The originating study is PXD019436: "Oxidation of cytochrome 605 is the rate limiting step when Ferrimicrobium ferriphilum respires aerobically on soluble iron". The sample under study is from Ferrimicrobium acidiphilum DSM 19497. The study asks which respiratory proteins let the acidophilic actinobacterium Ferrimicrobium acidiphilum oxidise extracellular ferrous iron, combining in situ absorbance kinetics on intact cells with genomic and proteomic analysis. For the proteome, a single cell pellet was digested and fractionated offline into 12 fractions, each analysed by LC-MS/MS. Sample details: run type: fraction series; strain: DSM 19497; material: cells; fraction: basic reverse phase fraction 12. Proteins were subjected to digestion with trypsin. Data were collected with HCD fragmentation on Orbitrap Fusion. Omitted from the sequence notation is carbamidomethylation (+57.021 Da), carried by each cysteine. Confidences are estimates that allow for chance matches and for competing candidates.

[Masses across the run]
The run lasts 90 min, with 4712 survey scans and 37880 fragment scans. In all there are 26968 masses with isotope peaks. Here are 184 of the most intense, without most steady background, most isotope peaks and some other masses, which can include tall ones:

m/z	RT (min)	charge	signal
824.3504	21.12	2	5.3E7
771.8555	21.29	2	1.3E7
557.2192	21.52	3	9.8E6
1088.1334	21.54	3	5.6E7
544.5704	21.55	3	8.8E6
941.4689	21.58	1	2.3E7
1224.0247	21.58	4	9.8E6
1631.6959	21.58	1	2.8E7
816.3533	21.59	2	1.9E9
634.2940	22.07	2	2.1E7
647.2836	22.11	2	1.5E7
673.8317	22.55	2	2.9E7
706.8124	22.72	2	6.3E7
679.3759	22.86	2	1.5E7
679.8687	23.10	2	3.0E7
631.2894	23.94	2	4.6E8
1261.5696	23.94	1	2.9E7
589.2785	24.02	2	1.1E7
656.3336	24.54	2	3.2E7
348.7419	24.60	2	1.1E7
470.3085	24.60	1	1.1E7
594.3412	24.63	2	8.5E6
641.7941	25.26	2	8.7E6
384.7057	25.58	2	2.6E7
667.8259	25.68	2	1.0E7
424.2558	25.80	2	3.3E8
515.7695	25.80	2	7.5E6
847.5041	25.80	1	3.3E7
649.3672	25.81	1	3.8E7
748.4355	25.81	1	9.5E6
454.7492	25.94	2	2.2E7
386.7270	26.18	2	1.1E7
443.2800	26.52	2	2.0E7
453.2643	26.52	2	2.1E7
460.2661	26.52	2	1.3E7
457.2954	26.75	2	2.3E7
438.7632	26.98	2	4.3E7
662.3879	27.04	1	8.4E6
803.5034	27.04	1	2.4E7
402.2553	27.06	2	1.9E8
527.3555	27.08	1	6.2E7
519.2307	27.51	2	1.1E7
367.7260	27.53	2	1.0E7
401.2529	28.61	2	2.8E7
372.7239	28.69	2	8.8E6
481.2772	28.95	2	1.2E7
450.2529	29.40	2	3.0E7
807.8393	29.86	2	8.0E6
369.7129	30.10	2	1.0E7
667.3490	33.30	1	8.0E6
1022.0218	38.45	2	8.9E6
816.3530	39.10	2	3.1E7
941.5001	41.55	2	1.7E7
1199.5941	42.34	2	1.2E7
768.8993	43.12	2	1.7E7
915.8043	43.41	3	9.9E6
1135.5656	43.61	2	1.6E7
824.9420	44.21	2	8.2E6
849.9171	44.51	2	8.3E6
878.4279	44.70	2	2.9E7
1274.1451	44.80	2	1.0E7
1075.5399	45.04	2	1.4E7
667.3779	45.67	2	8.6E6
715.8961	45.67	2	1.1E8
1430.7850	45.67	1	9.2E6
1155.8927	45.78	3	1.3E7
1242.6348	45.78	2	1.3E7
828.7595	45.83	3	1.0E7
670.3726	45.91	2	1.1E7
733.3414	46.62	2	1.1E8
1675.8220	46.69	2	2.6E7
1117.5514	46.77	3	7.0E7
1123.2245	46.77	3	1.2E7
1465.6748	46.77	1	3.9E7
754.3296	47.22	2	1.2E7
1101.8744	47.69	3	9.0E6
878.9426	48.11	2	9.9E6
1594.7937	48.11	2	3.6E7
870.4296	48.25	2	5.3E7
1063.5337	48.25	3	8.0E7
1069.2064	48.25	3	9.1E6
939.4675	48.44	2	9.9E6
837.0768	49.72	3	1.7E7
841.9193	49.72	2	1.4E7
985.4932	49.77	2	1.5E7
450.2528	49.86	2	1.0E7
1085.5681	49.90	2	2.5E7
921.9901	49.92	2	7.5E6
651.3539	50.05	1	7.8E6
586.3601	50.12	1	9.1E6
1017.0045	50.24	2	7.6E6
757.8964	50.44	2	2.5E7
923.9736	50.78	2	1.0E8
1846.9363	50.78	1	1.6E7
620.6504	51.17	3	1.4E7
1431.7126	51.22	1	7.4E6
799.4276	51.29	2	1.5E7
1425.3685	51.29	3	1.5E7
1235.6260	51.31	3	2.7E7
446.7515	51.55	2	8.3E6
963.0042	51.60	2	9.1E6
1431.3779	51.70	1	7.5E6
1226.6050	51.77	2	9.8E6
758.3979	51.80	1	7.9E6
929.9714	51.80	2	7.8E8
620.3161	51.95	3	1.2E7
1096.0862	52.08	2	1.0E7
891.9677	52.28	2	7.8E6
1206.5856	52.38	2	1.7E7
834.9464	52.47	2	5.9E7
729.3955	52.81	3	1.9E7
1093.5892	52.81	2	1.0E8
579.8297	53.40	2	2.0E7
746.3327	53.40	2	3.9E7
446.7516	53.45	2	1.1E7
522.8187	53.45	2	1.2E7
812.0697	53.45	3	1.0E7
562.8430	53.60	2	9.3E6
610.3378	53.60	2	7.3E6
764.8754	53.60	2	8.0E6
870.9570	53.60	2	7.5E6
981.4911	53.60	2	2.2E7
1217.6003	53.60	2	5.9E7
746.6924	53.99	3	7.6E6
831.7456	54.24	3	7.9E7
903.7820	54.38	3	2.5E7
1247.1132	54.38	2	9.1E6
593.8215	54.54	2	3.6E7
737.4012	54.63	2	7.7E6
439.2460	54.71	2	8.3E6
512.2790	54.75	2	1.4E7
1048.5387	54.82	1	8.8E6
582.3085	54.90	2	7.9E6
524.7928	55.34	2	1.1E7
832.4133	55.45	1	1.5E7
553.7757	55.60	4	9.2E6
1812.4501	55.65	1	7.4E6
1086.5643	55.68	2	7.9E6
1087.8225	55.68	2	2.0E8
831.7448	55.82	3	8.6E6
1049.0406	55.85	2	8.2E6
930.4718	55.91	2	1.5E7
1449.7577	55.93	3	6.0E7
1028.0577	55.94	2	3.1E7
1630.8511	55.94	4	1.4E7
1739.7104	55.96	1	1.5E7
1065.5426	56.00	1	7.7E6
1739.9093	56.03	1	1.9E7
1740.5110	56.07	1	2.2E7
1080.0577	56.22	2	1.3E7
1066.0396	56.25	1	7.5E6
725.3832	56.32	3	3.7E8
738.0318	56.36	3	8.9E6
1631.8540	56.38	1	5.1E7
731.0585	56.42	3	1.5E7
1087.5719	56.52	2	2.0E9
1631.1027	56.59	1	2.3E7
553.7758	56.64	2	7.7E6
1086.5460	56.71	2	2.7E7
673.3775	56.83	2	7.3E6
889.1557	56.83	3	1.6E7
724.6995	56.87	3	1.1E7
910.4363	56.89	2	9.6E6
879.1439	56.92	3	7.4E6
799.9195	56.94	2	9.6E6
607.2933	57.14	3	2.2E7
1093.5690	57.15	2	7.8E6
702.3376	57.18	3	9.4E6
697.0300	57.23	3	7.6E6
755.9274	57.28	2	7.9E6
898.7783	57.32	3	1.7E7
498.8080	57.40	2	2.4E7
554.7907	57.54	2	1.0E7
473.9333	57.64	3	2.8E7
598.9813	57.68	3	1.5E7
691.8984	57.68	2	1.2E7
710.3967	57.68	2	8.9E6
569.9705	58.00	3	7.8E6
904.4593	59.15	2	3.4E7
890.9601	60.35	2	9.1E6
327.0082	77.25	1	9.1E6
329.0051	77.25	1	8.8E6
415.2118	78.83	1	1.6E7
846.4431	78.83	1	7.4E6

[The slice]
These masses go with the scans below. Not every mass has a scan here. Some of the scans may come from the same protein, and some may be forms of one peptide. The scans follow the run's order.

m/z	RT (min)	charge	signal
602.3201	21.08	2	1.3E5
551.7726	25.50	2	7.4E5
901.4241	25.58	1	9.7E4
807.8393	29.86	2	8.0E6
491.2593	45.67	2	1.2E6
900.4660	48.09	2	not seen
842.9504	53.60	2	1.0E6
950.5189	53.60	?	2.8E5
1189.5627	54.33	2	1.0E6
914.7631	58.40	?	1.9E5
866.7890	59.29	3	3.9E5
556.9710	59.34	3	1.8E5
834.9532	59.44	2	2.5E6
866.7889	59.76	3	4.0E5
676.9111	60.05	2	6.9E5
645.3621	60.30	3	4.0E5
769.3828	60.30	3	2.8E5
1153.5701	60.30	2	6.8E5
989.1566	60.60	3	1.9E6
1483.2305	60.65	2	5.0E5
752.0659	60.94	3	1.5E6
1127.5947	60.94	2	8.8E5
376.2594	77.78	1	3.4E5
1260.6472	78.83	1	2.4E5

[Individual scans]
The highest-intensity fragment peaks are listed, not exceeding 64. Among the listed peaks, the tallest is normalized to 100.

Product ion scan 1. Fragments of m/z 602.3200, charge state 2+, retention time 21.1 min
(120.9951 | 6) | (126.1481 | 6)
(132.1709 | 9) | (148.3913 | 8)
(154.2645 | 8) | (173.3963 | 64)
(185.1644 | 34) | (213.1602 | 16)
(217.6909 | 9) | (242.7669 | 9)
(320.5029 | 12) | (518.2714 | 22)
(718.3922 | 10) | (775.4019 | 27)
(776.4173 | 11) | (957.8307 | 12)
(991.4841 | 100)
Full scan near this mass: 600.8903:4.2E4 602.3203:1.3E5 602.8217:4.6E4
Potential peptides:
#1 VISEGSIGANTR (confidence 0.90)
Protein: Alanine--tRNA ligase (alaS, A0A0D8FXD1)
Annotated peaks:
  991.4841 y10
  185.1644 a2
  775.4019 y8
  518.2714 y5
  213.1602 b2
  718.3922 y7

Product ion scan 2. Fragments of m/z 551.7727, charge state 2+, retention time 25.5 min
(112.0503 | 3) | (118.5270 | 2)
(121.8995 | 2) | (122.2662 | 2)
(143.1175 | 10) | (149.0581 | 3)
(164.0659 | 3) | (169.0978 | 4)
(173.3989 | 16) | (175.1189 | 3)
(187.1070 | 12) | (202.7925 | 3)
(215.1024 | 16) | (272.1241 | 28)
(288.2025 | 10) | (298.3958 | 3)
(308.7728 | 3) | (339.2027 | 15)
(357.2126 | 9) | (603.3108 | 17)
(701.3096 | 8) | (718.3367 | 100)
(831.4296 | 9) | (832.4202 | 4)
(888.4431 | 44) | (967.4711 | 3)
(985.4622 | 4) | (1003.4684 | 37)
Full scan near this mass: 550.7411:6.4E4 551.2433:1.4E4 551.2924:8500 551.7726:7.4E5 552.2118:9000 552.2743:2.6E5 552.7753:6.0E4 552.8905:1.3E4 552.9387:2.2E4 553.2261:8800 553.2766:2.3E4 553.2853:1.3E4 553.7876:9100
Potential peptides:
#1 VDGLN[Deamidated]GQ[Deamidated]ELR (confidence 0.99)
Protein: Alanine--tRNA ligase (alaS, A0A0D8FXD1)
Annotated peaks:
  718.3367 y6
  888.4431 y8
  1003.4684 y9
  272.1241 b3
  603.3108 y5
  215.1024 b2
  187.1070 a2
  288.2025 y2
  701.3096 y6-NH3
  985.4622 y9-H2O
  175.1189 y1

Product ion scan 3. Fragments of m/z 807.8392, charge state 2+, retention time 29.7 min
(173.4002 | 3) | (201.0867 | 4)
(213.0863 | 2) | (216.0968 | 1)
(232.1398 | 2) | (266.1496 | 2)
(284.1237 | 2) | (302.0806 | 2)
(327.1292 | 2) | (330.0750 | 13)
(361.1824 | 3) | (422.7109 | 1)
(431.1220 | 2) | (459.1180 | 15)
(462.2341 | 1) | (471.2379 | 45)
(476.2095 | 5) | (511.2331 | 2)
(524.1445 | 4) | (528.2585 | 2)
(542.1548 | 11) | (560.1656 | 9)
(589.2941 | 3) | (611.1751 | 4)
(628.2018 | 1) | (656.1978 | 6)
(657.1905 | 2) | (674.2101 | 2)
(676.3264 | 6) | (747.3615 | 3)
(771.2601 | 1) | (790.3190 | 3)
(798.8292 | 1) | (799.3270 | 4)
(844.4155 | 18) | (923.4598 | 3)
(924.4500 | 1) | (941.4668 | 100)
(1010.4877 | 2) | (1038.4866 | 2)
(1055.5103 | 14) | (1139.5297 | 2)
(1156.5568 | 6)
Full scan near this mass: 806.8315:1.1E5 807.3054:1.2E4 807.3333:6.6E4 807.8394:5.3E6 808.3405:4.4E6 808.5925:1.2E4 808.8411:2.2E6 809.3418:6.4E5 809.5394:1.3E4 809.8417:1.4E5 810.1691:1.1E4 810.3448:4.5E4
Potential peptides: none found

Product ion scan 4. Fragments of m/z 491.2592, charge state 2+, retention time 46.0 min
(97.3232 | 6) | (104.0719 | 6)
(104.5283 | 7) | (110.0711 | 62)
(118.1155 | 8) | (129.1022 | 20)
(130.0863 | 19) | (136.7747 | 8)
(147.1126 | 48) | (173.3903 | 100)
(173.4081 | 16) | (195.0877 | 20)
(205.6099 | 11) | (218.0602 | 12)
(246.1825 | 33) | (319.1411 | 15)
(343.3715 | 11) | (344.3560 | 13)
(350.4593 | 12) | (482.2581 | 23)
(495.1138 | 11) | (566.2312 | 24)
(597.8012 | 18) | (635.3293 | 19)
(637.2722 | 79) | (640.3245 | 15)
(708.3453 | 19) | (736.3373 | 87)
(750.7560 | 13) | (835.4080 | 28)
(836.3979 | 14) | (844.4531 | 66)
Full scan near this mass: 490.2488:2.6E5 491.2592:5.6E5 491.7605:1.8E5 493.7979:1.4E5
Potential peptides:
#1 HGGANEAVVK (confidence 0.99)
Protein: Citrate synthase (aarA, A0A0D8FWD8)
Annotated peaks:
  736.3373 b8
  637.2722 b7
  844.4531 y9
  110.0711 Imm-H
  147.1126 y1
  246.1825 y2
  835.4080 b9
  566.2312 b6
  482.2581 precursor-H2O²⁺
  195.0877 b2
  129.1022 y1-H2O
  708.3453 a8
  130.0863 y1-NH3
  319.1411 b7²⁺

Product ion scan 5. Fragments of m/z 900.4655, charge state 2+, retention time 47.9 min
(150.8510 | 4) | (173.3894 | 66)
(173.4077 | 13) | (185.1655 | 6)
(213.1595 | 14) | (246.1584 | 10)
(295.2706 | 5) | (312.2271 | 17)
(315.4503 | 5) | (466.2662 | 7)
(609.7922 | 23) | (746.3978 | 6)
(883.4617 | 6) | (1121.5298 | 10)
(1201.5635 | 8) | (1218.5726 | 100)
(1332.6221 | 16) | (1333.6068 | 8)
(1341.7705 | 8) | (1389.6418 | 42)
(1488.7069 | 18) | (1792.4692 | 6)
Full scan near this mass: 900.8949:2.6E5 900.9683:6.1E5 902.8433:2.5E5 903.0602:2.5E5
Potential peptides:
#1 VLVVGNPCNTNCLIAR (confidence 0.99)
Protein: Malate dehydrogenase (mdh, A0A0D8FV66)
Annotated peaks:
  1218.5726 y10
  1389.6418 y12
  609.7922 y10²⁺
  1488.7069 y13
  312.2271 b3
  1332.6221 y11
  213.1595 b2
  246.1584 y2
  1121.5298 y9
  1201.5635 y10-NH3
  185.1655 a2
  746.3978 y6

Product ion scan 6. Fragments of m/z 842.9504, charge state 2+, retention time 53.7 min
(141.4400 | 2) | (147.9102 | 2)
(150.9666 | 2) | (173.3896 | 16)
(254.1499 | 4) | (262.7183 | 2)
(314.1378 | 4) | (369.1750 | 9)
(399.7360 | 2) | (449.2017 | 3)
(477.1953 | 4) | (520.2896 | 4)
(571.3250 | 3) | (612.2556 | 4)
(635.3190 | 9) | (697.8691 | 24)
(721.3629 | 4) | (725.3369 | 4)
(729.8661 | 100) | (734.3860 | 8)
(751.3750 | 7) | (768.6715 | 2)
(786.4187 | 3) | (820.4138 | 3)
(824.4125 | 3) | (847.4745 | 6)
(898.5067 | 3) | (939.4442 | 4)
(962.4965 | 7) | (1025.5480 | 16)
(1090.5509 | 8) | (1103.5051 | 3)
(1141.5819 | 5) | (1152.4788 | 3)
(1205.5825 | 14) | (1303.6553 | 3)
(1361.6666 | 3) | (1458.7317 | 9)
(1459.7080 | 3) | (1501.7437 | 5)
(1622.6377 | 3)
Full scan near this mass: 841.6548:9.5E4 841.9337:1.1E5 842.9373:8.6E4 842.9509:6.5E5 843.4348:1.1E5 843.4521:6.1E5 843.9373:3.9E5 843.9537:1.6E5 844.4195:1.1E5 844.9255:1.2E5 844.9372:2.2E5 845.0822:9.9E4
Potential peptides:
#1 LLPGVDQDLVDVM[Oxidation]VR (confidence 0.99)
Protein: Dihydrolipoyl dehydrogenase (lpdG, A0A0D8FY79)
Annotated peaks:
  729.8661 y13²⁺
  697.8691 y13-CH4SO²⁺
  1205.5825 y10
  1458.7317 y13
  369.1750 internal PGVD
  635.3190 y5
  1090.5509 y9
  734.3860 y6
  962.4965 y8
  847.4745 y7
  1141.5819 y10-CH4SO
  721.3629 y13-NH3²⁺
  254.1499 internal PGV
  520.2896 y4
  1361.6666 y12
  786.4187 y14²⁺
  820.4138 b8-H2O

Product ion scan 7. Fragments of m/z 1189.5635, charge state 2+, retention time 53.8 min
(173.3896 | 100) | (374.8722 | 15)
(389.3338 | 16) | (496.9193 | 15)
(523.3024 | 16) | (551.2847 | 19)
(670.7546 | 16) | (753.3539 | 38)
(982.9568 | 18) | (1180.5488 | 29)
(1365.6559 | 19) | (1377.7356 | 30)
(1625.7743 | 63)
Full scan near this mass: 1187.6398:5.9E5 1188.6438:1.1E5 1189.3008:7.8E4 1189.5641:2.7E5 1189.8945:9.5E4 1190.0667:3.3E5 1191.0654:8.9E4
Potential peptides:
#1 VVGSAHSDPYSSAAAACAALYGPR (confidence 0.60)
#2 something else (confidence 0.40)
Protein: Citrate synthase (aarA, A0A0D8FWD8), if the peptide is right
Annotated peaks:
  1625.7743 y16
  753.3539 b8
  1180.5488 precursor-H2O²⁺
  1365.6559 y14
  982.9568 y19²⁺

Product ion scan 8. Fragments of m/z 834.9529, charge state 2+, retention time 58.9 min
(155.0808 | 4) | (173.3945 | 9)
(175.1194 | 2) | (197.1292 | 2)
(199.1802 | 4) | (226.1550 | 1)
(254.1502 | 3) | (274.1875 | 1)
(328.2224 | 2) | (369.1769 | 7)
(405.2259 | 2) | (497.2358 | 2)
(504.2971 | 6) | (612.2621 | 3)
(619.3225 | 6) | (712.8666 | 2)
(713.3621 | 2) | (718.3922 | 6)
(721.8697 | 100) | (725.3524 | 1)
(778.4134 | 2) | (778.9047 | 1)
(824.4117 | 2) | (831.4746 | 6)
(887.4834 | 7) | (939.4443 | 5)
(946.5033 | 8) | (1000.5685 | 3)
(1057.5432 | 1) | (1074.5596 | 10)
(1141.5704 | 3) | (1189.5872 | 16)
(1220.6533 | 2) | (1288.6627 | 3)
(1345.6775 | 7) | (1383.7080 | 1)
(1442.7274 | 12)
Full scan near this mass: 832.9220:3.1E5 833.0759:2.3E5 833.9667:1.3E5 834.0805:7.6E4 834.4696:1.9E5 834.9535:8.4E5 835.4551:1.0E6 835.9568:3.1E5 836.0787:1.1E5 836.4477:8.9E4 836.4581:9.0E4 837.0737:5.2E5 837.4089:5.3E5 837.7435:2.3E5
Relative to scan 6, this peptide measures about 15.99 Da lighter. Moved by the same mass: that scan's y4 to 504.2971, y5 to 619.3225, y6 to 718.3922, y7 to 831.4746, y8 to 946.5033.
Potential peptides:
#1 LLPGVDQDLVDVMVR (confidence 0.99)
Protein: Dihydrolipoyl dehydrogenase (lpdG, A0A0D8FY79)
Annotated peaks:
  721.8697 y13²⁺
  1189.5872 y10
  1442.7274 y13
  1074.5596 y9
  946.5033 y8
  1345.6775 y12
  369.1769 internal PGVD
  831.4746 y7
  718.3922 y6
  504.2971 y4
  619.3225 y5
  199.1802 a2
  155.0808 internal PG
  612.2621 internal PGVDQD
  254.1502 internal PGV
  1288.6627 y11
  778.4134 y14²⁺
  713.3621 y13-NH3²⁺
  712.8666 y13-H2O²⁺
  405.2259 y3
  175.1194 y1
  497.2358 internal PGVDQ
  1057.5432 y9-NH3
  274.1875 y2

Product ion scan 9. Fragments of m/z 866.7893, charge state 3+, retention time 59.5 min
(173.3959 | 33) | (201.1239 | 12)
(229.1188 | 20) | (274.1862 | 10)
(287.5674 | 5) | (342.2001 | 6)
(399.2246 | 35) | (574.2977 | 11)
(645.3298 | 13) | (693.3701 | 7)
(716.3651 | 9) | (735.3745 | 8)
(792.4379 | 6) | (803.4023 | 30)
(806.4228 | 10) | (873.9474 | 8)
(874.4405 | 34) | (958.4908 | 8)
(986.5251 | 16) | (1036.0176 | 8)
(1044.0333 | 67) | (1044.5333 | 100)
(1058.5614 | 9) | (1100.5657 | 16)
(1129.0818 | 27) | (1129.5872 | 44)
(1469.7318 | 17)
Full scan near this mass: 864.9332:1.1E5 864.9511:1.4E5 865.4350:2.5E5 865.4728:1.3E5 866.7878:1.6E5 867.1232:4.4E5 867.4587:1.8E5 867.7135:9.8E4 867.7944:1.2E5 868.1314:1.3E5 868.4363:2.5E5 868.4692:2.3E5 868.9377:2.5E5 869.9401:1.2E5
Potential peptides:
#1 DLLGIN[Deamidated]GGIFKPQGEAIASAAANDVR (confidence 0.98)
Protein: Malate dehydrogenase (mdh, A0A0D8FV66)
Annotated peaks:
  1044.5333 y21²⁺ 13C
  1044.0333 y21²⁺
  1129.5872 y23²⁺ 13C
  399.2246 b4
  874.4405 y9
  803.4023 y8
  1129.0818 y23²⁺
  229.1188 b2
  1469.7318 y15
  1100.5657 y22²⁺
  986.5251 y20²⁺
  645.3298 y6
  201.1239 a2
  574.2977 y5
  274.1862 y2
  806.4228 b16²⁺
  716.3651 y7
  1058.5614 y11
  735.3745 y15²⁺
  342.2001 b3

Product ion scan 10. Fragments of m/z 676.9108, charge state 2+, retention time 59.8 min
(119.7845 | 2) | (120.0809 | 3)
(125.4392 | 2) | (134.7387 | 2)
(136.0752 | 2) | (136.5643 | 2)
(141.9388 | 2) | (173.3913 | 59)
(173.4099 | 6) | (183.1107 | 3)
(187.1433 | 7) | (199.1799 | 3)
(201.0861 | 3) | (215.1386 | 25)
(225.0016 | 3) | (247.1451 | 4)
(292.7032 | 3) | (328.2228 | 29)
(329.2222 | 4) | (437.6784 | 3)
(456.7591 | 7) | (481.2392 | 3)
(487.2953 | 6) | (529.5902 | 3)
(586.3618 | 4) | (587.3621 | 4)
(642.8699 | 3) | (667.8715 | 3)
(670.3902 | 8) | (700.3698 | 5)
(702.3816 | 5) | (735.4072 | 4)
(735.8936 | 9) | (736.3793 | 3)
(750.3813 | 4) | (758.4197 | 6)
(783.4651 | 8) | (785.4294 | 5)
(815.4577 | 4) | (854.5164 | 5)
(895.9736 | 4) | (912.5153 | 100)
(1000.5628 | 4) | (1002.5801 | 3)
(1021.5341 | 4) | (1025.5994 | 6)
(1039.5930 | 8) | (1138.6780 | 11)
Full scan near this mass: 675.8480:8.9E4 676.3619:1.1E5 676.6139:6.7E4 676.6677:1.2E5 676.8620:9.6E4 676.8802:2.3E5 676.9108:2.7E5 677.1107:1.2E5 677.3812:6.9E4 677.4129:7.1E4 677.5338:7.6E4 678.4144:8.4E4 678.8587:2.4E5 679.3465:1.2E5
Potential peptides:
#1 TLLIPIDVAEIR (confidence 0.99)
Protein: Putative FAD-linked oxidoreductase (FEAC_22300, A0A0D8FSD0)
Annotated peaks:
  912.5153 y8
  328.2228 b3
  215.1386 b2
  1138.6780 y10
  456.7591 y8²⁺
  187.1433 a2
  1025.5994 y9
  702.3816 y6
  815.4577 y7
  587.3621 y5
  201.0861 internal AE

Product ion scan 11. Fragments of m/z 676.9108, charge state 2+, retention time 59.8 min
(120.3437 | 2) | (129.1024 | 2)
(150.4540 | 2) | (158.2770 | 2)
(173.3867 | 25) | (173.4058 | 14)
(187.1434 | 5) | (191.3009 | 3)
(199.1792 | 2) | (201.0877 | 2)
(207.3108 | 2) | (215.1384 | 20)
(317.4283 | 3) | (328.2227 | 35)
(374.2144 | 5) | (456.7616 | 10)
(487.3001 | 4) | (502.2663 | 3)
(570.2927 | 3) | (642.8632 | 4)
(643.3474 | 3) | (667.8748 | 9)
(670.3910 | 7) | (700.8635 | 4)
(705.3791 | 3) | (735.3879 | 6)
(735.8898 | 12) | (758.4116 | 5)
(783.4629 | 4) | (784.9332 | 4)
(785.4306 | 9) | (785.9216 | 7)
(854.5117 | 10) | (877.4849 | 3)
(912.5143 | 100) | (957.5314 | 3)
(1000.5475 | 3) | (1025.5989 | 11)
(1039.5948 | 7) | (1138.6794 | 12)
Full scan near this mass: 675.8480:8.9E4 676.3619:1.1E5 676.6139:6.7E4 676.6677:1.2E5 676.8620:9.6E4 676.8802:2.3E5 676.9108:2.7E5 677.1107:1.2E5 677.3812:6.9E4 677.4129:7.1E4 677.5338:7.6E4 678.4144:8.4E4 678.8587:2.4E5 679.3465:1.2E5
Same precursor as scan 10 and at about the same time. Shared peaks include scan 10's b2, b3, y8, y8²⁺, y9 and y10.
Potential peptides:
#1 TLLIPIDVAEIR (confidence 0.90)
Protein: Putative FAD-linked oxidoreductase (FEAC_22300, A0A0D8FSD0)
Annotated peaks:
  912.5143 y8
  328.2227 b3
  215.1384 b2
  1138.6794 y10
  1025.5989 y9
  456.7616 y8²⁺
  187.1434 a2
  201.0877 internal AE
Apparently also in the isolation window: VFM[Oxidation]KPETTALVANNAVNKGDVLGAAR, 4+, precursor 676.36. Ions: y4 374.2144, y5 487.3001, y8 758.4116, y10 1000.5475

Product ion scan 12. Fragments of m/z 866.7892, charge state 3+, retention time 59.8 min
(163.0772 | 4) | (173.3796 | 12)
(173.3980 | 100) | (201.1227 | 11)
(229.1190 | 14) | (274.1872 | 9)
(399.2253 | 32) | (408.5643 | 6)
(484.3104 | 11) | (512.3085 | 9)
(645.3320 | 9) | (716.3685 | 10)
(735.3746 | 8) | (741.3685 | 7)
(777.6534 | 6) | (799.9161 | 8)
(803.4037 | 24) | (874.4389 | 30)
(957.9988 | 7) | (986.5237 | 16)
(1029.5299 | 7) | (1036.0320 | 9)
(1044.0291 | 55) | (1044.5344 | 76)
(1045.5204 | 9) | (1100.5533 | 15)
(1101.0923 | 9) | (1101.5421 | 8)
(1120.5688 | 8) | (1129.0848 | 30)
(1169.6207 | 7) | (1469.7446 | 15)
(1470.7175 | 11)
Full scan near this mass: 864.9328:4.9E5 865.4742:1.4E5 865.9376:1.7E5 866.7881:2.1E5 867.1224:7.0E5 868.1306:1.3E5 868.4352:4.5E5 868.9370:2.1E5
The same precursor as scan 9 and at about the same time. Recurring here: that scan's y7, y8, y9, y15, y15²⁺, y20²⁺, y21²⁺ and y23²⁺.
Potential peptides:
#1 DLLGIN[Deamidated]GGIFKPQGEAIASAAANDVR (confidence 0.98)
Protein: Malate dehydrogenase (mdh, A0A0D8FV66)
Annotated peaks:
  1044.5344 y21²⁺ 13C
  1044.0291 y21²⁺
  399.2253 b4
  1129.0848 y23²⁺
  874.4389 y9
  803.4037 y8
  986.5237 y20²⁺
  1469.7446 y15
  229.1190 b2
  484.3104 a5
  201.1227 a2
  716.3685 y7
  645.3320 y6
  512.3085 b5
  274.1872 y2
  735.3746 y15²⁺
  1120.5688 y23-NH3²⁺
  741.3685 b8
  957.9988 y19²⁺

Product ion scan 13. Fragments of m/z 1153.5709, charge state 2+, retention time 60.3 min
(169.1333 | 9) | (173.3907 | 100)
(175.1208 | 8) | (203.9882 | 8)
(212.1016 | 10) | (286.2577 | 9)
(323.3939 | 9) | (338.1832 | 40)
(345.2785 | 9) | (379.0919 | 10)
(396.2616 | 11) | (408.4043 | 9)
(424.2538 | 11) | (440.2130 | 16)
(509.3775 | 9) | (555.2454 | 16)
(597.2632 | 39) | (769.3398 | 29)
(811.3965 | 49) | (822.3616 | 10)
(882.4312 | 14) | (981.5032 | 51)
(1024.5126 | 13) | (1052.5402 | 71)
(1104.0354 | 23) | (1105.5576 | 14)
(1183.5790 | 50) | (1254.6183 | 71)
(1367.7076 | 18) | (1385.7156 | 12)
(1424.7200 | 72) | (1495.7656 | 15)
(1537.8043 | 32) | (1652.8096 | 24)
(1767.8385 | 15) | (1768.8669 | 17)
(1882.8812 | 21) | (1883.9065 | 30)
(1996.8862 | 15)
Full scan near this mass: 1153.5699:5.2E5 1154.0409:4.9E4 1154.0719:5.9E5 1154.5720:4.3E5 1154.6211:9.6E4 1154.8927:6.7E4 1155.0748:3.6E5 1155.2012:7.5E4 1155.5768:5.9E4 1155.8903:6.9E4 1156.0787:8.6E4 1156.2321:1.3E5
Potential peptides:
#1 VPNLDDDLGLAMAGITIGSDYR (confidence 0.99)
Protein: Dihydrolipoyl dehydrogenase (pdhD1, A0A0D8FUU0)
Annotated peaks:
  1424.7200 y14
  1254.6183 b12
  1052.5402 b10
  981.5032 y9
  1183.5790 y11
  811.3965 y7
  338.1832 y2
  597.2632 y5
  1537.8043 y15
  769.3398 b7
  1652.8096 y16
  1104.0354 y21²⁺
  1882.8812 y18
  1367.7076 y13
  440.2130 internal PNLD
  555.2454 internal PNLDD
  1767.8385 y17
  1495.7656 b15
  882.4312 b8
  1105.5576 b11-H2O
  396.2616 a4
  424.2538 b4
  212.1016 internal PN
  169.1333 a2
  175.1208 y1

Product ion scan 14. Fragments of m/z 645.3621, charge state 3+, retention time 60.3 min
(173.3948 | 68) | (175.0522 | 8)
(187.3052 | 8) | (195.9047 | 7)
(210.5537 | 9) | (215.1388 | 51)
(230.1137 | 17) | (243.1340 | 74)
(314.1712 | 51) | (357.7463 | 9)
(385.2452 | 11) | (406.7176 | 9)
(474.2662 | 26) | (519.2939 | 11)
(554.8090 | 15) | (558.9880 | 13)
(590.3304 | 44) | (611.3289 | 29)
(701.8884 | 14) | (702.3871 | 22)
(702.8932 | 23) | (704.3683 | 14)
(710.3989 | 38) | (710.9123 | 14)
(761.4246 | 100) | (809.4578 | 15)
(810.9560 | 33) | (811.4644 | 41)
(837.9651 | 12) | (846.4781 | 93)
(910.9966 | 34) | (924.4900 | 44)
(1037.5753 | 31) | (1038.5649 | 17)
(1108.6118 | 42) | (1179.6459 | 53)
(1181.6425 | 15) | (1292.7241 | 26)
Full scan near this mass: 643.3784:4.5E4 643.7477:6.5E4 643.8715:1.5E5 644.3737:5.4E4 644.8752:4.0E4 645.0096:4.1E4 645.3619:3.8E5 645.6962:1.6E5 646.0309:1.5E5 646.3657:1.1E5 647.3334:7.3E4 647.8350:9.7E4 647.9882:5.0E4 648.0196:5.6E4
Potential peptides:
#1 IEAVTQLAALDVVHGLER (confidence 0.99)
Protein: Alanine--tRNA ligase (alaS, A0A0D8FXD1)
Annotated peaks:
  761.4246 y14²⁺
  846.4781 y16²⁺
  243.1340 b2
  1179.6459 y11
  314.1712 b3
  215.1388 a2
  590.3304 y11²⁺
  924.4900 y8
  1108.6118 y10
  811.4644 y15²⁺ 13C
  710.3989 y6
  910.9966 y17²⁺
  810.9560 y15²⁺
  1037.5753 y9
  611.3289 y5
  1292.7241 y12
  474.2662 y4
  702.8932 y13-NH3²⁺ 13C
  702.3871 y13-NH3²⁺
  230.1137 internal TQ
  809.4578 y7
  554.8090 y10²⁺
  701.8884 y13-H2O²⁺
  837.9651 y16-NH3²⁺
  519.2939 y9²⁺

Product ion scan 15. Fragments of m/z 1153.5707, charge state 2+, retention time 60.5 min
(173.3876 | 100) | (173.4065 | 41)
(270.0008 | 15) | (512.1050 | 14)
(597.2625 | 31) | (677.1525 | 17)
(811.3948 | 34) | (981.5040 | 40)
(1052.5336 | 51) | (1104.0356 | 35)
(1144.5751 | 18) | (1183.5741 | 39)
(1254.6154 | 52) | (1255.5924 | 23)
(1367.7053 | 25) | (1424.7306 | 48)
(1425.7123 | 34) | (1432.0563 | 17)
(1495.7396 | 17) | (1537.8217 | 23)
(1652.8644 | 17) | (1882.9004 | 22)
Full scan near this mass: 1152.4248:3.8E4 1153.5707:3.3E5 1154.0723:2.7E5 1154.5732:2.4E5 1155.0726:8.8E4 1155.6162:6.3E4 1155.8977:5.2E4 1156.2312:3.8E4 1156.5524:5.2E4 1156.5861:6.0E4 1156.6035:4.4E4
The same precursor as scan 13 and at about the same time. The peaks in common include scan 13's y7, y9, y11, y13, y14, y15, y18 and y21²⁺.
Potential peptides:
#1 VPNLDDDLGLAMAGITIGSDYR (confidence 0.99)
Protein: Dihydrolipoyl dehydrogenase (pdhD1, A0A0D8FUU0)
Annotated peaks:
  1254.6154 b12
  1052.5336 b10
  1424.7306 y14
  981.5040 y9
  1183.5741 y11
  1104.0356 y21²⁺
  811.3948 y7
  597.2625 y5
  1367.7053 y13
  1537.8217 y15
  1882.9004 y18
  1144.5751 precursor-H2O²⁺
  1495.7396 b15

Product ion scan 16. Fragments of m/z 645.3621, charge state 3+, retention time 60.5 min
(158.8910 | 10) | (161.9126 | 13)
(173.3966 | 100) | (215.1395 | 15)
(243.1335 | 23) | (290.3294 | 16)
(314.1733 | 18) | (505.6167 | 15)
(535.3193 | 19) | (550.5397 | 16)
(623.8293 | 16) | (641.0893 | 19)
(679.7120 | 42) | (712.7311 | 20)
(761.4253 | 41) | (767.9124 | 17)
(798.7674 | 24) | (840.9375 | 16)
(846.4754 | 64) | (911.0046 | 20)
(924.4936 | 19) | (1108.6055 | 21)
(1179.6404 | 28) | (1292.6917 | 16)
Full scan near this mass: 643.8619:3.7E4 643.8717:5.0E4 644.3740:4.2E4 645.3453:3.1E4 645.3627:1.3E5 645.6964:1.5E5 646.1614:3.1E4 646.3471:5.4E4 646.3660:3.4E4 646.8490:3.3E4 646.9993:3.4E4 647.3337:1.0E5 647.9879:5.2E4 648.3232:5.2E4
The same precursor as scan 14 and at about the same time. Recurring here: that scan's b2, b3, y8, y10, y11, y14²⁺, y16²⁺ and y17²⁺.
Potential peptides:
#1 IEAVTQLAALDVVHGLER (confidence 0.90)
Protein: Alanine--tRNA ligase (alaS, A0A0D8FXD1)
Annotated peaks:
  846.4754 y16²⁺
  761.4253 y14²⁺
  1179.6404 y11
  243.1335 b2
  1108.6055 y10
  911.0046 y17²⁺
  924.4936 y8
  314.1733 b3
  215.1395 a2

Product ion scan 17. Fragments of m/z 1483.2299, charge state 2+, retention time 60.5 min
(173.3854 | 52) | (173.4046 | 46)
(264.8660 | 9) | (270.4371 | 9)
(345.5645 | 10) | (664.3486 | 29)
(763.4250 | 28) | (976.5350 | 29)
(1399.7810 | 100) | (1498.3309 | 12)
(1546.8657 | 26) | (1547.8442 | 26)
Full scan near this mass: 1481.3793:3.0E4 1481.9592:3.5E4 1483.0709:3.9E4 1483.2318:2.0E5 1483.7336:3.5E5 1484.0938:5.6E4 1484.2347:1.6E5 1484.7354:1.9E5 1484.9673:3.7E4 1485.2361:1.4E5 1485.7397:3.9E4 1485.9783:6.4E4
Potential peptides:
#1 ALEGVVM[Oxidation]ELDDCAFPNLVNVVTTSDLK (confidence 0.60)
#2 something else (confidence 0.40)
Protein: Malate dehydrogenase (mdh, A0A0D8FV66), if the peptide is right
Annotated peaks:
  1399.7810 y13
  664.3486 y6
  976.5350 y9
  763.4250 y7
  1546.8657 y14

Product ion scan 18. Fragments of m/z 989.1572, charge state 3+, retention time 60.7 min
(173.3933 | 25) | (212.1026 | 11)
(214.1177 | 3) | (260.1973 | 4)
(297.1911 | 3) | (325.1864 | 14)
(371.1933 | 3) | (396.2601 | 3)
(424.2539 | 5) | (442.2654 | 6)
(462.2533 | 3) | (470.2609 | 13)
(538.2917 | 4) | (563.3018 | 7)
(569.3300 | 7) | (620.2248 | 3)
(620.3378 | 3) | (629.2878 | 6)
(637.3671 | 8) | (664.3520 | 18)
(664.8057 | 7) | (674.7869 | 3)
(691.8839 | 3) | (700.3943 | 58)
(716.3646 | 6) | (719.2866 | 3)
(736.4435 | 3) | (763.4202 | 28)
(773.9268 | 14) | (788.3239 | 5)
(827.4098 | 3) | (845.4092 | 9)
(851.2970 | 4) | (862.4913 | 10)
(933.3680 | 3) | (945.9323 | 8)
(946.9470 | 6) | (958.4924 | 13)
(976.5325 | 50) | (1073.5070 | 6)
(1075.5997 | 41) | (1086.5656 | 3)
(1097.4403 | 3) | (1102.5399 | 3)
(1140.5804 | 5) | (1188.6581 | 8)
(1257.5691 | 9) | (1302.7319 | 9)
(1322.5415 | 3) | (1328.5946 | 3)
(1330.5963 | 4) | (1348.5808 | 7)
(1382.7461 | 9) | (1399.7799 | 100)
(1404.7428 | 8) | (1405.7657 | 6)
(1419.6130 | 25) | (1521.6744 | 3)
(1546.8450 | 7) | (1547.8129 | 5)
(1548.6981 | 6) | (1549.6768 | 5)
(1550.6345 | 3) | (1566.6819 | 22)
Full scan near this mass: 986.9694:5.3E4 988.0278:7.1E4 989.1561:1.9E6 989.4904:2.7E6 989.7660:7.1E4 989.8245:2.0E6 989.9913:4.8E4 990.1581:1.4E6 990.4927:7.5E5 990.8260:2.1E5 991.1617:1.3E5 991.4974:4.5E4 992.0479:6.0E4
Potential peptides:
#1 ALEGVVM[Oxidation]ELDDCAFPNLVNVVTTSDLK (confidence 0.99)
Protein: Malate dehydrogenase (mdh, A0A0D8FV66)
Annotated peaks:
  1399.7799 y13
  700.3943 y13²⁺
  976.5325 y9
  1075.5997 y10
  763.4202 y7
  1419.6130 b13
  1566.6819 b14
  664.3520 y6
  325.1864 internal PNL
  773.9268 y14²⁺
  470.2609 b5
  958.4924 b9
  212.1026 internal PN
  862.4913 y8
  1382.7461 y13-NH3
  845.4092 b8
  1302.7319 y12
  637.3671 internal PNLVNV
  1348.5808 b12
  569.3300 b6
  563.3018 y5
  1546.8450 y14
  716.3646 b7
  442.2654 a5
  424.2539 internal PNLV
  260.1973 y2
  462.2533 y4
  691.8839 y13-NH3²⁺
  371.1933 b4
  214.1177 internal VN

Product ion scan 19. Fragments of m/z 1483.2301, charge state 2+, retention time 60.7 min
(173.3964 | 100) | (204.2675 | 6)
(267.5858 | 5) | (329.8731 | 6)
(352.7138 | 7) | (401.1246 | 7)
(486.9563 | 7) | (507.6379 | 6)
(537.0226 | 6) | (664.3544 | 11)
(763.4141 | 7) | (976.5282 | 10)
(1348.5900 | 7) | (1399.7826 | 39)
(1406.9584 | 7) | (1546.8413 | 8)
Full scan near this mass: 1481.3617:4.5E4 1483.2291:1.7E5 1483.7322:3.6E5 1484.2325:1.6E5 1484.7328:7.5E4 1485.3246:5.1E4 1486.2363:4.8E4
Same neutral mass as scan 18, in a different charge state and at about the same time. The peaks in common include scan 18's b12, y6, y7, y9, y13 and y14.
Potential peptides:
#1 ALEGVVM[Oxidation]ELDDCAFPNLVNVVTTSDLK (confidence 0.60)
#2 something else (confidence 0.40)
Protein: Malate dehydrogenase (mdh, A0A0D8FV66), if the peptide is right
Annotated peaks:
  1399.7826 y13
  664.3544 y6
  976.5282 y9
  1546.8413 y14
  763.4141 y7
  1348.5900 b12

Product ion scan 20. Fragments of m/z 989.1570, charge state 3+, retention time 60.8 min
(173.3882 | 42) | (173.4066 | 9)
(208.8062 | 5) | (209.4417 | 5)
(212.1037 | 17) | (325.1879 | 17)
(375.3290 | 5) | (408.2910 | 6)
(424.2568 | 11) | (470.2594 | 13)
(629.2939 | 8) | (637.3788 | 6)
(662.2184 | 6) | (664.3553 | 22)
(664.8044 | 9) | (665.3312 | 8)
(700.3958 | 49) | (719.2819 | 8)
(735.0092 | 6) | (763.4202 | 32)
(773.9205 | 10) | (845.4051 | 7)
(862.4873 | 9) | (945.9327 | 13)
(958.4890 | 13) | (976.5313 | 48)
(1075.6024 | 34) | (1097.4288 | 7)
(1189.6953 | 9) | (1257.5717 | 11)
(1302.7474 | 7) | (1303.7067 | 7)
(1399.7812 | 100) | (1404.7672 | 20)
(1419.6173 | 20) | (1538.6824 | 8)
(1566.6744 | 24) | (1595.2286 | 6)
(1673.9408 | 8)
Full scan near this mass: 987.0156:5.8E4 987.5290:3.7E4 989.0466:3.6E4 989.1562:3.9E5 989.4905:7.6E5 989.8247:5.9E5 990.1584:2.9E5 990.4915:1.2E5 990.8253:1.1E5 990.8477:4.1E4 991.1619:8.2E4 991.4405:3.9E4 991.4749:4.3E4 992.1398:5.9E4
The same precursor as scan 18 and at about the same time. The peaks in common include scan 18's y7, y8, y9, y10, y12, y13, y13²⁺ and y14²⁺.
Potential peptides:
#1 ALEGVVM[Oxidation]ELDDCAFPNLVNVVTTSDLK (confidence 0.90)
Protein: Malate dehydrogenase (mdh, A0A0D8FV66)
Annotated peaks:
  1399.7812 y13
  700.3958 y13²⁺
  976.5313 y9
  1075.6024 y10
  763.4202 y7
  1566.6744 b14
  664.3553 y6
  1419.6173 b13
  212.1037 internal PN
  325.1879 internal PNL
  470.2594 b5
  958.4890 b9
  424.2568 internal PNLV
  773.9205 y14²⁺
  862.4873 y8
  1538.6824 a14
  1302.7474 y12
  845.4051 b8

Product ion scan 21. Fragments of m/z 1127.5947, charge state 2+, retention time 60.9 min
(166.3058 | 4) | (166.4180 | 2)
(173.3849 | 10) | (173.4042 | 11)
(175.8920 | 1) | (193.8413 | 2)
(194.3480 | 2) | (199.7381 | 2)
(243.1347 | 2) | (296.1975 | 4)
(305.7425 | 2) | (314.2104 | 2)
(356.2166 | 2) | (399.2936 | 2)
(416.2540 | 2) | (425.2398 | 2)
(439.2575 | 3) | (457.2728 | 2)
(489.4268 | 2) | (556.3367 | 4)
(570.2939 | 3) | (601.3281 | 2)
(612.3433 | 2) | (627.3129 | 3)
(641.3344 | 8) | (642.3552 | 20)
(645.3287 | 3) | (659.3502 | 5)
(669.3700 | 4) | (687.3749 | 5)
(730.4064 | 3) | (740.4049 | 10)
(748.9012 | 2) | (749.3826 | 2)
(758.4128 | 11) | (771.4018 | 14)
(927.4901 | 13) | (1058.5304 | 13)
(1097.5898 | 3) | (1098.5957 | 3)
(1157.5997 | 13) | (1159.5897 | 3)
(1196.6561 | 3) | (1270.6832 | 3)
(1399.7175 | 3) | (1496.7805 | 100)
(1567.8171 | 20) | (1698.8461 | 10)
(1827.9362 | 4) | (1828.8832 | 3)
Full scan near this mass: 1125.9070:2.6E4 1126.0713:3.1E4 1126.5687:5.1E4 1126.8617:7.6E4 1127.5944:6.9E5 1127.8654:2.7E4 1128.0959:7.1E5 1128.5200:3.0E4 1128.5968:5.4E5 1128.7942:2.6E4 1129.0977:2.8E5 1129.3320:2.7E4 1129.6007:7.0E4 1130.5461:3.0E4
Potential peptides:
#1 VTILEMAPEIVMGVEPEIQR (confidence 0.99)
Protein: Dihydrolipoyl dehydrogenase (pdhD1, A0A0D8FUU0)
Annotated peaks:
  1496.7805 y13
  642.3552 y5
  1567.8171 y14
  771.4018 y6
  1157.5997 y10
  927.4901 y8
  1058.5304 y9
  758.4128 b7
  740.4049 b7-H2O
  1698.8461 y15
  687.3749 b6
  669.3700 b6-H2O
  296.1975 b3-H2O
  556.3367 b5
  570.2939 y10-H2O²⁺
  1196.6561 b11
  1098.5957 b10 13C
  1270.6832 y11
  627.3129 internal PEIVMG
  439.2575 internal PEIV
  1399.7175 y12
  1097.5898 b10
  356.2166 internal ILE
  748.9012 y13²⁺
  314.2104 b3
  243.1347 internal LE

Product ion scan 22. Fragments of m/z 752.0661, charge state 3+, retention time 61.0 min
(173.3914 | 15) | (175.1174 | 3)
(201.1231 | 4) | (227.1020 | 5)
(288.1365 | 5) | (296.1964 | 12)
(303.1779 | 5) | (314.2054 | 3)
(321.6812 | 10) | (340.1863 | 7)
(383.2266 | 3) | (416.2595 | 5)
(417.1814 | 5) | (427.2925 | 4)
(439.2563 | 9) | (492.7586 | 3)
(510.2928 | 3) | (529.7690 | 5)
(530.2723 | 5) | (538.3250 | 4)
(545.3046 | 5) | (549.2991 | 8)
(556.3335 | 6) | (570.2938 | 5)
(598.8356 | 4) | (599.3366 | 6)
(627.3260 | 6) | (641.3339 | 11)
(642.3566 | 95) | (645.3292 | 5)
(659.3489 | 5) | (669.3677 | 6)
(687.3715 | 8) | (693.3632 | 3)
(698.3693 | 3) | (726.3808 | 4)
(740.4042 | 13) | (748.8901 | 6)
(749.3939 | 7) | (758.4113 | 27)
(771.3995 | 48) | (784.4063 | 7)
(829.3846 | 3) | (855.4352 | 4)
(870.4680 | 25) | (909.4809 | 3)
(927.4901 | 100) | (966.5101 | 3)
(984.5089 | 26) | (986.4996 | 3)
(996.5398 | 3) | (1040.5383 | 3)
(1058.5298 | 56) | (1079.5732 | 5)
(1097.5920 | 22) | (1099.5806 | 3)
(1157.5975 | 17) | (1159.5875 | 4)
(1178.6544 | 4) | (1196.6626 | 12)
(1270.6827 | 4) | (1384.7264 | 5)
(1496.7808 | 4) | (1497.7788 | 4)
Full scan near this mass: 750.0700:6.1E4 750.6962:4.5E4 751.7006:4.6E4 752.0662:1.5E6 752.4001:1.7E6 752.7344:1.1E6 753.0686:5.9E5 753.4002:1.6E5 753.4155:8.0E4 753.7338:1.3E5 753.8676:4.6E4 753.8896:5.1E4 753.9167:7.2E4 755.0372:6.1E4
The same neutral mass as scan 21, in a different charge state and at about the same time. Recurring here: that scan's y5, y6, y8, y9, y10, y11, y13 and y13²⁺.
Potential peptides:
#1 VTILEMAPEIVMGVEPEIQR (confidence 0.99)
Protein: Dihydrolipoyl dehydrogenase (pdhD1, A0A0D8FUU0)
Annotated peaks:
  927.4901 y8
  642.3566 y5
  1058.5298 y9
  771.3995 y6
  758.4113 b7
  984.5089 b9
  870.4680 y7
  1097.5920 b10
  1157.5975 y10
  740.4042 b7-H2O
  296.1964 b3-H2O
  1196.6626 b11
  321.6812 y5²⁺
  439.2563 internal PEIV
  687.3715 b6
  784.4063 y14²⁺
  749.3939 y13²⁺ 13C
  340.1863 internal PEI
  669.3677 b6-H2O
  748.8901 y13²⁺
  627.3260 y11-NH3²⁺
  556.3335 b5
  227.1020 internal PE
  416.2595 y3
  530.2723 y9²⁺ 13C
  529.7690 y9²⁺
  288.1365 internal VMG
  1384.7264 b13
  545.3046 y4
  1079.5732 b10-H2O
  303.1779 y2
  417.1814 internal MGVE
  570.2938 y10-H2O²⁺
  538.3250 b5-H2O
  1270.6827 y11
  201.1231 b2
  1497.7788 y13 13C
  1496.7808 y13
  1178.6544 b11-H2O
  427.2925 b4
  314.2054 b3
  175.1174 y1
  909.4809 y8-H2O

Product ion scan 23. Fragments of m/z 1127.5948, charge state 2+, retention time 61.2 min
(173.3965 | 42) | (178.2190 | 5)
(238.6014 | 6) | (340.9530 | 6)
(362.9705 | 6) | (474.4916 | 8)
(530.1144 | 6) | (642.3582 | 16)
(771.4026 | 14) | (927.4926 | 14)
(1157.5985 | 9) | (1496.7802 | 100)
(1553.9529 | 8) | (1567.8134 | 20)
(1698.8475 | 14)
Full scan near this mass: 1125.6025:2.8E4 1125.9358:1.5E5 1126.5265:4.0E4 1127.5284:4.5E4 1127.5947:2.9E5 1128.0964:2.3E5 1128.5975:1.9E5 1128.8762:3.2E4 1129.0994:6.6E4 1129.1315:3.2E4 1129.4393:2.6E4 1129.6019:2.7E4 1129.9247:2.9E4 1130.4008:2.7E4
The same precursor as scan 21 and at about the same time. Shared peaks include that scan's y5, y6, y8, y10, y13, y14 and y15.
Potential peptides:
#1 VTILEMAPEIVMGVEPEIQR (confidence 0.90)
Protein: Dihydrolipoyl dehydrogenase (pdhD1, A0A0D8FUU0)
Annotated peaks:
  1496.7802 y13
  1567.8134 y14
  642.3582 y5
  1698.8475 y15
  771.4026 y6
  927.4926 y8
  1157.5985 y10

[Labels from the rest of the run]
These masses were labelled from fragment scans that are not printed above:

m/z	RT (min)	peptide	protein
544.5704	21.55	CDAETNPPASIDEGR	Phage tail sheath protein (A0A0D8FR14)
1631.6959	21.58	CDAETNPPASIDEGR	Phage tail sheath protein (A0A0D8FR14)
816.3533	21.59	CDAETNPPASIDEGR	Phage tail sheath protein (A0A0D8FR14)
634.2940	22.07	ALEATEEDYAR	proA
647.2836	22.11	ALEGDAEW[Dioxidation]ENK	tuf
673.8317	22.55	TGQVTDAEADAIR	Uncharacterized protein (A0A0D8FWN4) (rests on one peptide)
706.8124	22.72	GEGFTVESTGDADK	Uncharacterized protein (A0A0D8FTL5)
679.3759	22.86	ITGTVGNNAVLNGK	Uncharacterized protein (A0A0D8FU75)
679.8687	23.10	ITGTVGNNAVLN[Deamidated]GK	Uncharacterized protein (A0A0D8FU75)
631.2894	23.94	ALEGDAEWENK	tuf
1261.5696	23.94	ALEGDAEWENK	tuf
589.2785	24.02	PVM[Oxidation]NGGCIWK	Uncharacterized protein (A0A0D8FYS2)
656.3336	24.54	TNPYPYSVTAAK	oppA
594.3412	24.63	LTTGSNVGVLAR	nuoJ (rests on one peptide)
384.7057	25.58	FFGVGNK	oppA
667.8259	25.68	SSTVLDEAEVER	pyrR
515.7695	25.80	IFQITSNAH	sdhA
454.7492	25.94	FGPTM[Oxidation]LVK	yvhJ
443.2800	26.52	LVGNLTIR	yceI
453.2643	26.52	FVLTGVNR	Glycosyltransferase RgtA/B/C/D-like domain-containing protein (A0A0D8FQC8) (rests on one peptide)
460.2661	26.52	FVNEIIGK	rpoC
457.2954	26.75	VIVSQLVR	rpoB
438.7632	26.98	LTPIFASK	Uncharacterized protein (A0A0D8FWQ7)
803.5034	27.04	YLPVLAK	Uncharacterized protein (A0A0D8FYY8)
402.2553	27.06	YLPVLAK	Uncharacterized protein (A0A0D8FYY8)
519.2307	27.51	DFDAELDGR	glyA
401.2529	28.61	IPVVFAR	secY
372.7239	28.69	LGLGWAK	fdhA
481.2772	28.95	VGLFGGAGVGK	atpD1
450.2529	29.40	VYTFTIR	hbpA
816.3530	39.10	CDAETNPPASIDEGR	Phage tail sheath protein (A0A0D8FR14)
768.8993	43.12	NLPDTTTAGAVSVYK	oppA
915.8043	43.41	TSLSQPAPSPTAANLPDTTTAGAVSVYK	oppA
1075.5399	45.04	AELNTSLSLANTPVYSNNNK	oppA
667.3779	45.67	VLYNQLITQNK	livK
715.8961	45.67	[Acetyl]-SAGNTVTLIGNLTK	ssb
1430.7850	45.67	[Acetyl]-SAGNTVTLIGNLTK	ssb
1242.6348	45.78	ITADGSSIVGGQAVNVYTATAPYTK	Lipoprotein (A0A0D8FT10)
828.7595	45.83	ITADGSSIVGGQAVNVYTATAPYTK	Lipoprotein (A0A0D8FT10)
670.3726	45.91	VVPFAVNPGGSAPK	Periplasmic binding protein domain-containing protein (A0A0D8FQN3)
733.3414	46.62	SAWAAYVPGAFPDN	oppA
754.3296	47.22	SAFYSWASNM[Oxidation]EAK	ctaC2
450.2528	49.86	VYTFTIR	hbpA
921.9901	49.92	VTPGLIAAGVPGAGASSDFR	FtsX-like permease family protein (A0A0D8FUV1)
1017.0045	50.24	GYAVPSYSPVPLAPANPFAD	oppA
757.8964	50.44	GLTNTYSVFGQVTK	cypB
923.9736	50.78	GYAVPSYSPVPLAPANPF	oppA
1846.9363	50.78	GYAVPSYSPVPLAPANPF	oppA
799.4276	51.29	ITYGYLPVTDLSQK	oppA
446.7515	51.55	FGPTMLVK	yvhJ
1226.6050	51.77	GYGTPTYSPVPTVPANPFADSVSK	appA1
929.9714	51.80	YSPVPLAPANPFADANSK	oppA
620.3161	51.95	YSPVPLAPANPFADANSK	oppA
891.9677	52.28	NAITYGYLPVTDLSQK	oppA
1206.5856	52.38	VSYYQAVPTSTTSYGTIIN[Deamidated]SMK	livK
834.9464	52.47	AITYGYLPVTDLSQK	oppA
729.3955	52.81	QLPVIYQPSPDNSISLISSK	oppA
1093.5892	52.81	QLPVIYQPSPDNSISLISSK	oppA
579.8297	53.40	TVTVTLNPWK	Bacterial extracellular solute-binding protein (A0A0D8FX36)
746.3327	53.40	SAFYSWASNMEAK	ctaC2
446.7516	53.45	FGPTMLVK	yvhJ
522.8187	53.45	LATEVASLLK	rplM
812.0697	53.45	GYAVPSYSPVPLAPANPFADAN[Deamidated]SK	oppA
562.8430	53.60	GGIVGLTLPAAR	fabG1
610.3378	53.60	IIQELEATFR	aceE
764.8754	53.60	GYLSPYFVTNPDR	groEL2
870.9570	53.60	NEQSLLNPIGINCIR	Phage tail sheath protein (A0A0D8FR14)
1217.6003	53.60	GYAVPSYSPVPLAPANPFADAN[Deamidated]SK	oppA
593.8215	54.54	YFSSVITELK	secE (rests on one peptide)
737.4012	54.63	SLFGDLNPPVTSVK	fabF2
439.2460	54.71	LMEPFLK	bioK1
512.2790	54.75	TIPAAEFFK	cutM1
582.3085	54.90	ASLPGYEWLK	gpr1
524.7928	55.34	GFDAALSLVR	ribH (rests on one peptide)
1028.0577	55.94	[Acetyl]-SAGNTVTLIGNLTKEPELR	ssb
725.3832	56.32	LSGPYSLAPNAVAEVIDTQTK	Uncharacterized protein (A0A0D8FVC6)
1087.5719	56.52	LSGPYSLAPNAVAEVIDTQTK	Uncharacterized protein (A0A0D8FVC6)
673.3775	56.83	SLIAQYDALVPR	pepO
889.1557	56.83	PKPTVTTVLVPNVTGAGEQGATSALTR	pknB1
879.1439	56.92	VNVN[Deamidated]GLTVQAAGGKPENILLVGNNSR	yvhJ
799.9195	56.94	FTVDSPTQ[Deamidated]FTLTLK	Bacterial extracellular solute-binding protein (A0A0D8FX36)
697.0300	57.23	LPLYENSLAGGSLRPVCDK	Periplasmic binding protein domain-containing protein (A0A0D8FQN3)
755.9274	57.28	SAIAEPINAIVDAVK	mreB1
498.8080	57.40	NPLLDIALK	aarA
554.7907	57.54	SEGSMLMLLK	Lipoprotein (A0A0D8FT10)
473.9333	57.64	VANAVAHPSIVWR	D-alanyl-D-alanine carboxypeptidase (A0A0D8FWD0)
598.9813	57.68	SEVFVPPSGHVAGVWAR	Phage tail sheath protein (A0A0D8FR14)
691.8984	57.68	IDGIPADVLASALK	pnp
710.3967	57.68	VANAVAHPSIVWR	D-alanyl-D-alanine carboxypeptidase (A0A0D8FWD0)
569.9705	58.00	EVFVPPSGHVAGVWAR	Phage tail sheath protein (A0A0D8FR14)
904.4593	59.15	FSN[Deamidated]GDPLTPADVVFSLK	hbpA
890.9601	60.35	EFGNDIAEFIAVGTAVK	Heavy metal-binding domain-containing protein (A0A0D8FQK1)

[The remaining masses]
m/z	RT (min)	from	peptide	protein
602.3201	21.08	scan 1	VISEGSIGANTR	alaS
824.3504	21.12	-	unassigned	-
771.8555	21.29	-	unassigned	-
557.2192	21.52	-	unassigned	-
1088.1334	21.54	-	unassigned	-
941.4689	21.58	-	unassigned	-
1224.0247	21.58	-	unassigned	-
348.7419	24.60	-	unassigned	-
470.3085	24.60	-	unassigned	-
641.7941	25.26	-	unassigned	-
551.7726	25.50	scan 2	VDGLN[Deamidated]GQ[Deamidated]ELR	alaS
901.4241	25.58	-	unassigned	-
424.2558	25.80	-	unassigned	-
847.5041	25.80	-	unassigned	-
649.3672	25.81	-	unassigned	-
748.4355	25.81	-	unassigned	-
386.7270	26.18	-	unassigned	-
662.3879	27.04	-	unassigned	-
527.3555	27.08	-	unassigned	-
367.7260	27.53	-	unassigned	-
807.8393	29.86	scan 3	unassigned	-
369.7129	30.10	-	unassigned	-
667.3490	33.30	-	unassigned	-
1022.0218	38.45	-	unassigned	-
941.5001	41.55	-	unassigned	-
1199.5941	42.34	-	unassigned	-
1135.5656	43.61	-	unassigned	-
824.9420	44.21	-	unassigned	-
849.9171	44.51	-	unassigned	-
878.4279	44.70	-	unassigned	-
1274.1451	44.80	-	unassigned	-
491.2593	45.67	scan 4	HGGANEAVVK	aarA
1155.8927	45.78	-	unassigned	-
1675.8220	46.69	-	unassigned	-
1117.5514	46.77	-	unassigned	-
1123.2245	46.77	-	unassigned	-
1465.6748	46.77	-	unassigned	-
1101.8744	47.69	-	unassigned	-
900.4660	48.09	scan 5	VLVVGNPCNTNCLIAR	mdh
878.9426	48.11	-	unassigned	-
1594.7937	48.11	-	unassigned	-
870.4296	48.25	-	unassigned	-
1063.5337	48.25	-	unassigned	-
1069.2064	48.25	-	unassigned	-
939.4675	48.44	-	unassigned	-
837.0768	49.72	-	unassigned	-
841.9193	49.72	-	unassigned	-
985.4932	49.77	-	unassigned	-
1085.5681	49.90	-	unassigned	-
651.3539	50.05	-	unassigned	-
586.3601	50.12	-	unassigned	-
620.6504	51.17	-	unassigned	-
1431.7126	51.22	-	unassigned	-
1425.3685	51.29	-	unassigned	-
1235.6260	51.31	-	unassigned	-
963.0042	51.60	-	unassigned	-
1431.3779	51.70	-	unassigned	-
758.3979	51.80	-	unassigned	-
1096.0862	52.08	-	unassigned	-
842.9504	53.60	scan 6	LLPGVDQDLVDVM[Oxidation]VR	lpdG
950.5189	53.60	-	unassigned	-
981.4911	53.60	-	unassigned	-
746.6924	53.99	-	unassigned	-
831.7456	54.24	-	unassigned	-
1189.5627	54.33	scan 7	VVGSAHSDPYSSAAAACAALYGPR (uncertain)	aarA, if the peptide is right
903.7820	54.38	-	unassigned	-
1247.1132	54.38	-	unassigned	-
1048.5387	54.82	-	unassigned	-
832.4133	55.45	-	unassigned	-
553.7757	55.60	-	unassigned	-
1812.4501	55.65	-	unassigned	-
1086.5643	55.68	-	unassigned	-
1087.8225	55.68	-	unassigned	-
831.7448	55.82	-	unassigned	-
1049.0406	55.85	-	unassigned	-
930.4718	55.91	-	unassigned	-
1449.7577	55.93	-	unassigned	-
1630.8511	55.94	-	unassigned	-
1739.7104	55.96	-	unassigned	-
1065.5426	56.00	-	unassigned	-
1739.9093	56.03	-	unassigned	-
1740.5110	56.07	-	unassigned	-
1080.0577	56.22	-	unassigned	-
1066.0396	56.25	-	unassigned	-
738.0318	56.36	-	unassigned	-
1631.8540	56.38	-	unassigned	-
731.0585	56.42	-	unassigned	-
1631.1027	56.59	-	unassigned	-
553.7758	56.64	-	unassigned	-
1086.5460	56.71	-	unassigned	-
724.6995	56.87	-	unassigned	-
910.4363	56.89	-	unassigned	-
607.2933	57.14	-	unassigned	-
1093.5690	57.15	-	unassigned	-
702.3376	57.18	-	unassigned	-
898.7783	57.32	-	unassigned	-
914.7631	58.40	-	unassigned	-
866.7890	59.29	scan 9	DLLGIN[Deamidated]GGIFKPQGEAIASAAANDVR	mdh
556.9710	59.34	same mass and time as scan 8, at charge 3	LLPGVDQDLVDVMVR	lpdG
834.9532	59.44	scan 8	LLPGVDQDLVDVMVR	lpdG
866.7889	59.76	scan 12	DLLGIN[Deamidated]GGIFKPQGEAIASAAANDVR	mdh
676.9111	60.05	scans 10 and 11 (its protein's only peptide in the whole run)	TLLIPIDVAEIR	Putative FAD-linked oxidoreductase (A0A0D8FSD0) (rests on one peptide)
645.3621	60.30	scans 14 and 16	IEAVTQLAALDVVHGLER	alaS
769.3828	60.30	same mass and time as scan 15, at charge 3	VPNLDDDLGLAMAGITIGSDYR	pdhD1
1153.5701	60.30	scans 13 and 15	VPNLDDDLGLAMAGITIGSDYR	pdhD1
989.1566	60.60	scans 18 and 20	ALEGVVM[Oxidation]ELDDCAFPNLVNVVTTSDLK	mdh
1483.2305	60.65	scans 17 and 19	ALEGVVM[Oxidation]ELDDCAFPNLVNVVTTSDLK (uncertain)	mdh, if the peptide is right
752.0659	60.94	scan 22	VTILEMAPEIVMGVEPEIQR	pdhD1
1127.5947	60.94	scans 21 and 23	VTILEMAPEIVMGVEPEIQR	pdhD1
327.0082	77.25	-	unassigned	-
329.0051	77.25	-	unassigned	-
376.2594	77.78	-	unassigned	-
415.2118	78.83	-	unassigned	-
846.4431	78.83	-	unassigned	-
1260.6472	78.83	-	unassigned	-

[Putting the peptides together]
- Scans 1, 2, 14 and 16: 3 peptides of Alanine--tRNA ligase (alaS, A0A0D8FXD1). These scans cover residues 668-679, 681-698 and 760-769 of its 855 residues.
- Scans 5, 9, 12, 18 and 20: 3 peptides of Malate dehydrogenase (mdh, A0A0D8FV66). These scans cover residues 49-75 and 100-141 of its 327 residues. Scans 17 and 19 may belong here too.
- Scans 13, 15, 21, 22 and 23: 2 peptides of Dihydrolipoyl dehydrogenase (pdhD1, A0A0D8FUU0). These scans cover residues 203-222 and 276-297 of its 478 residues.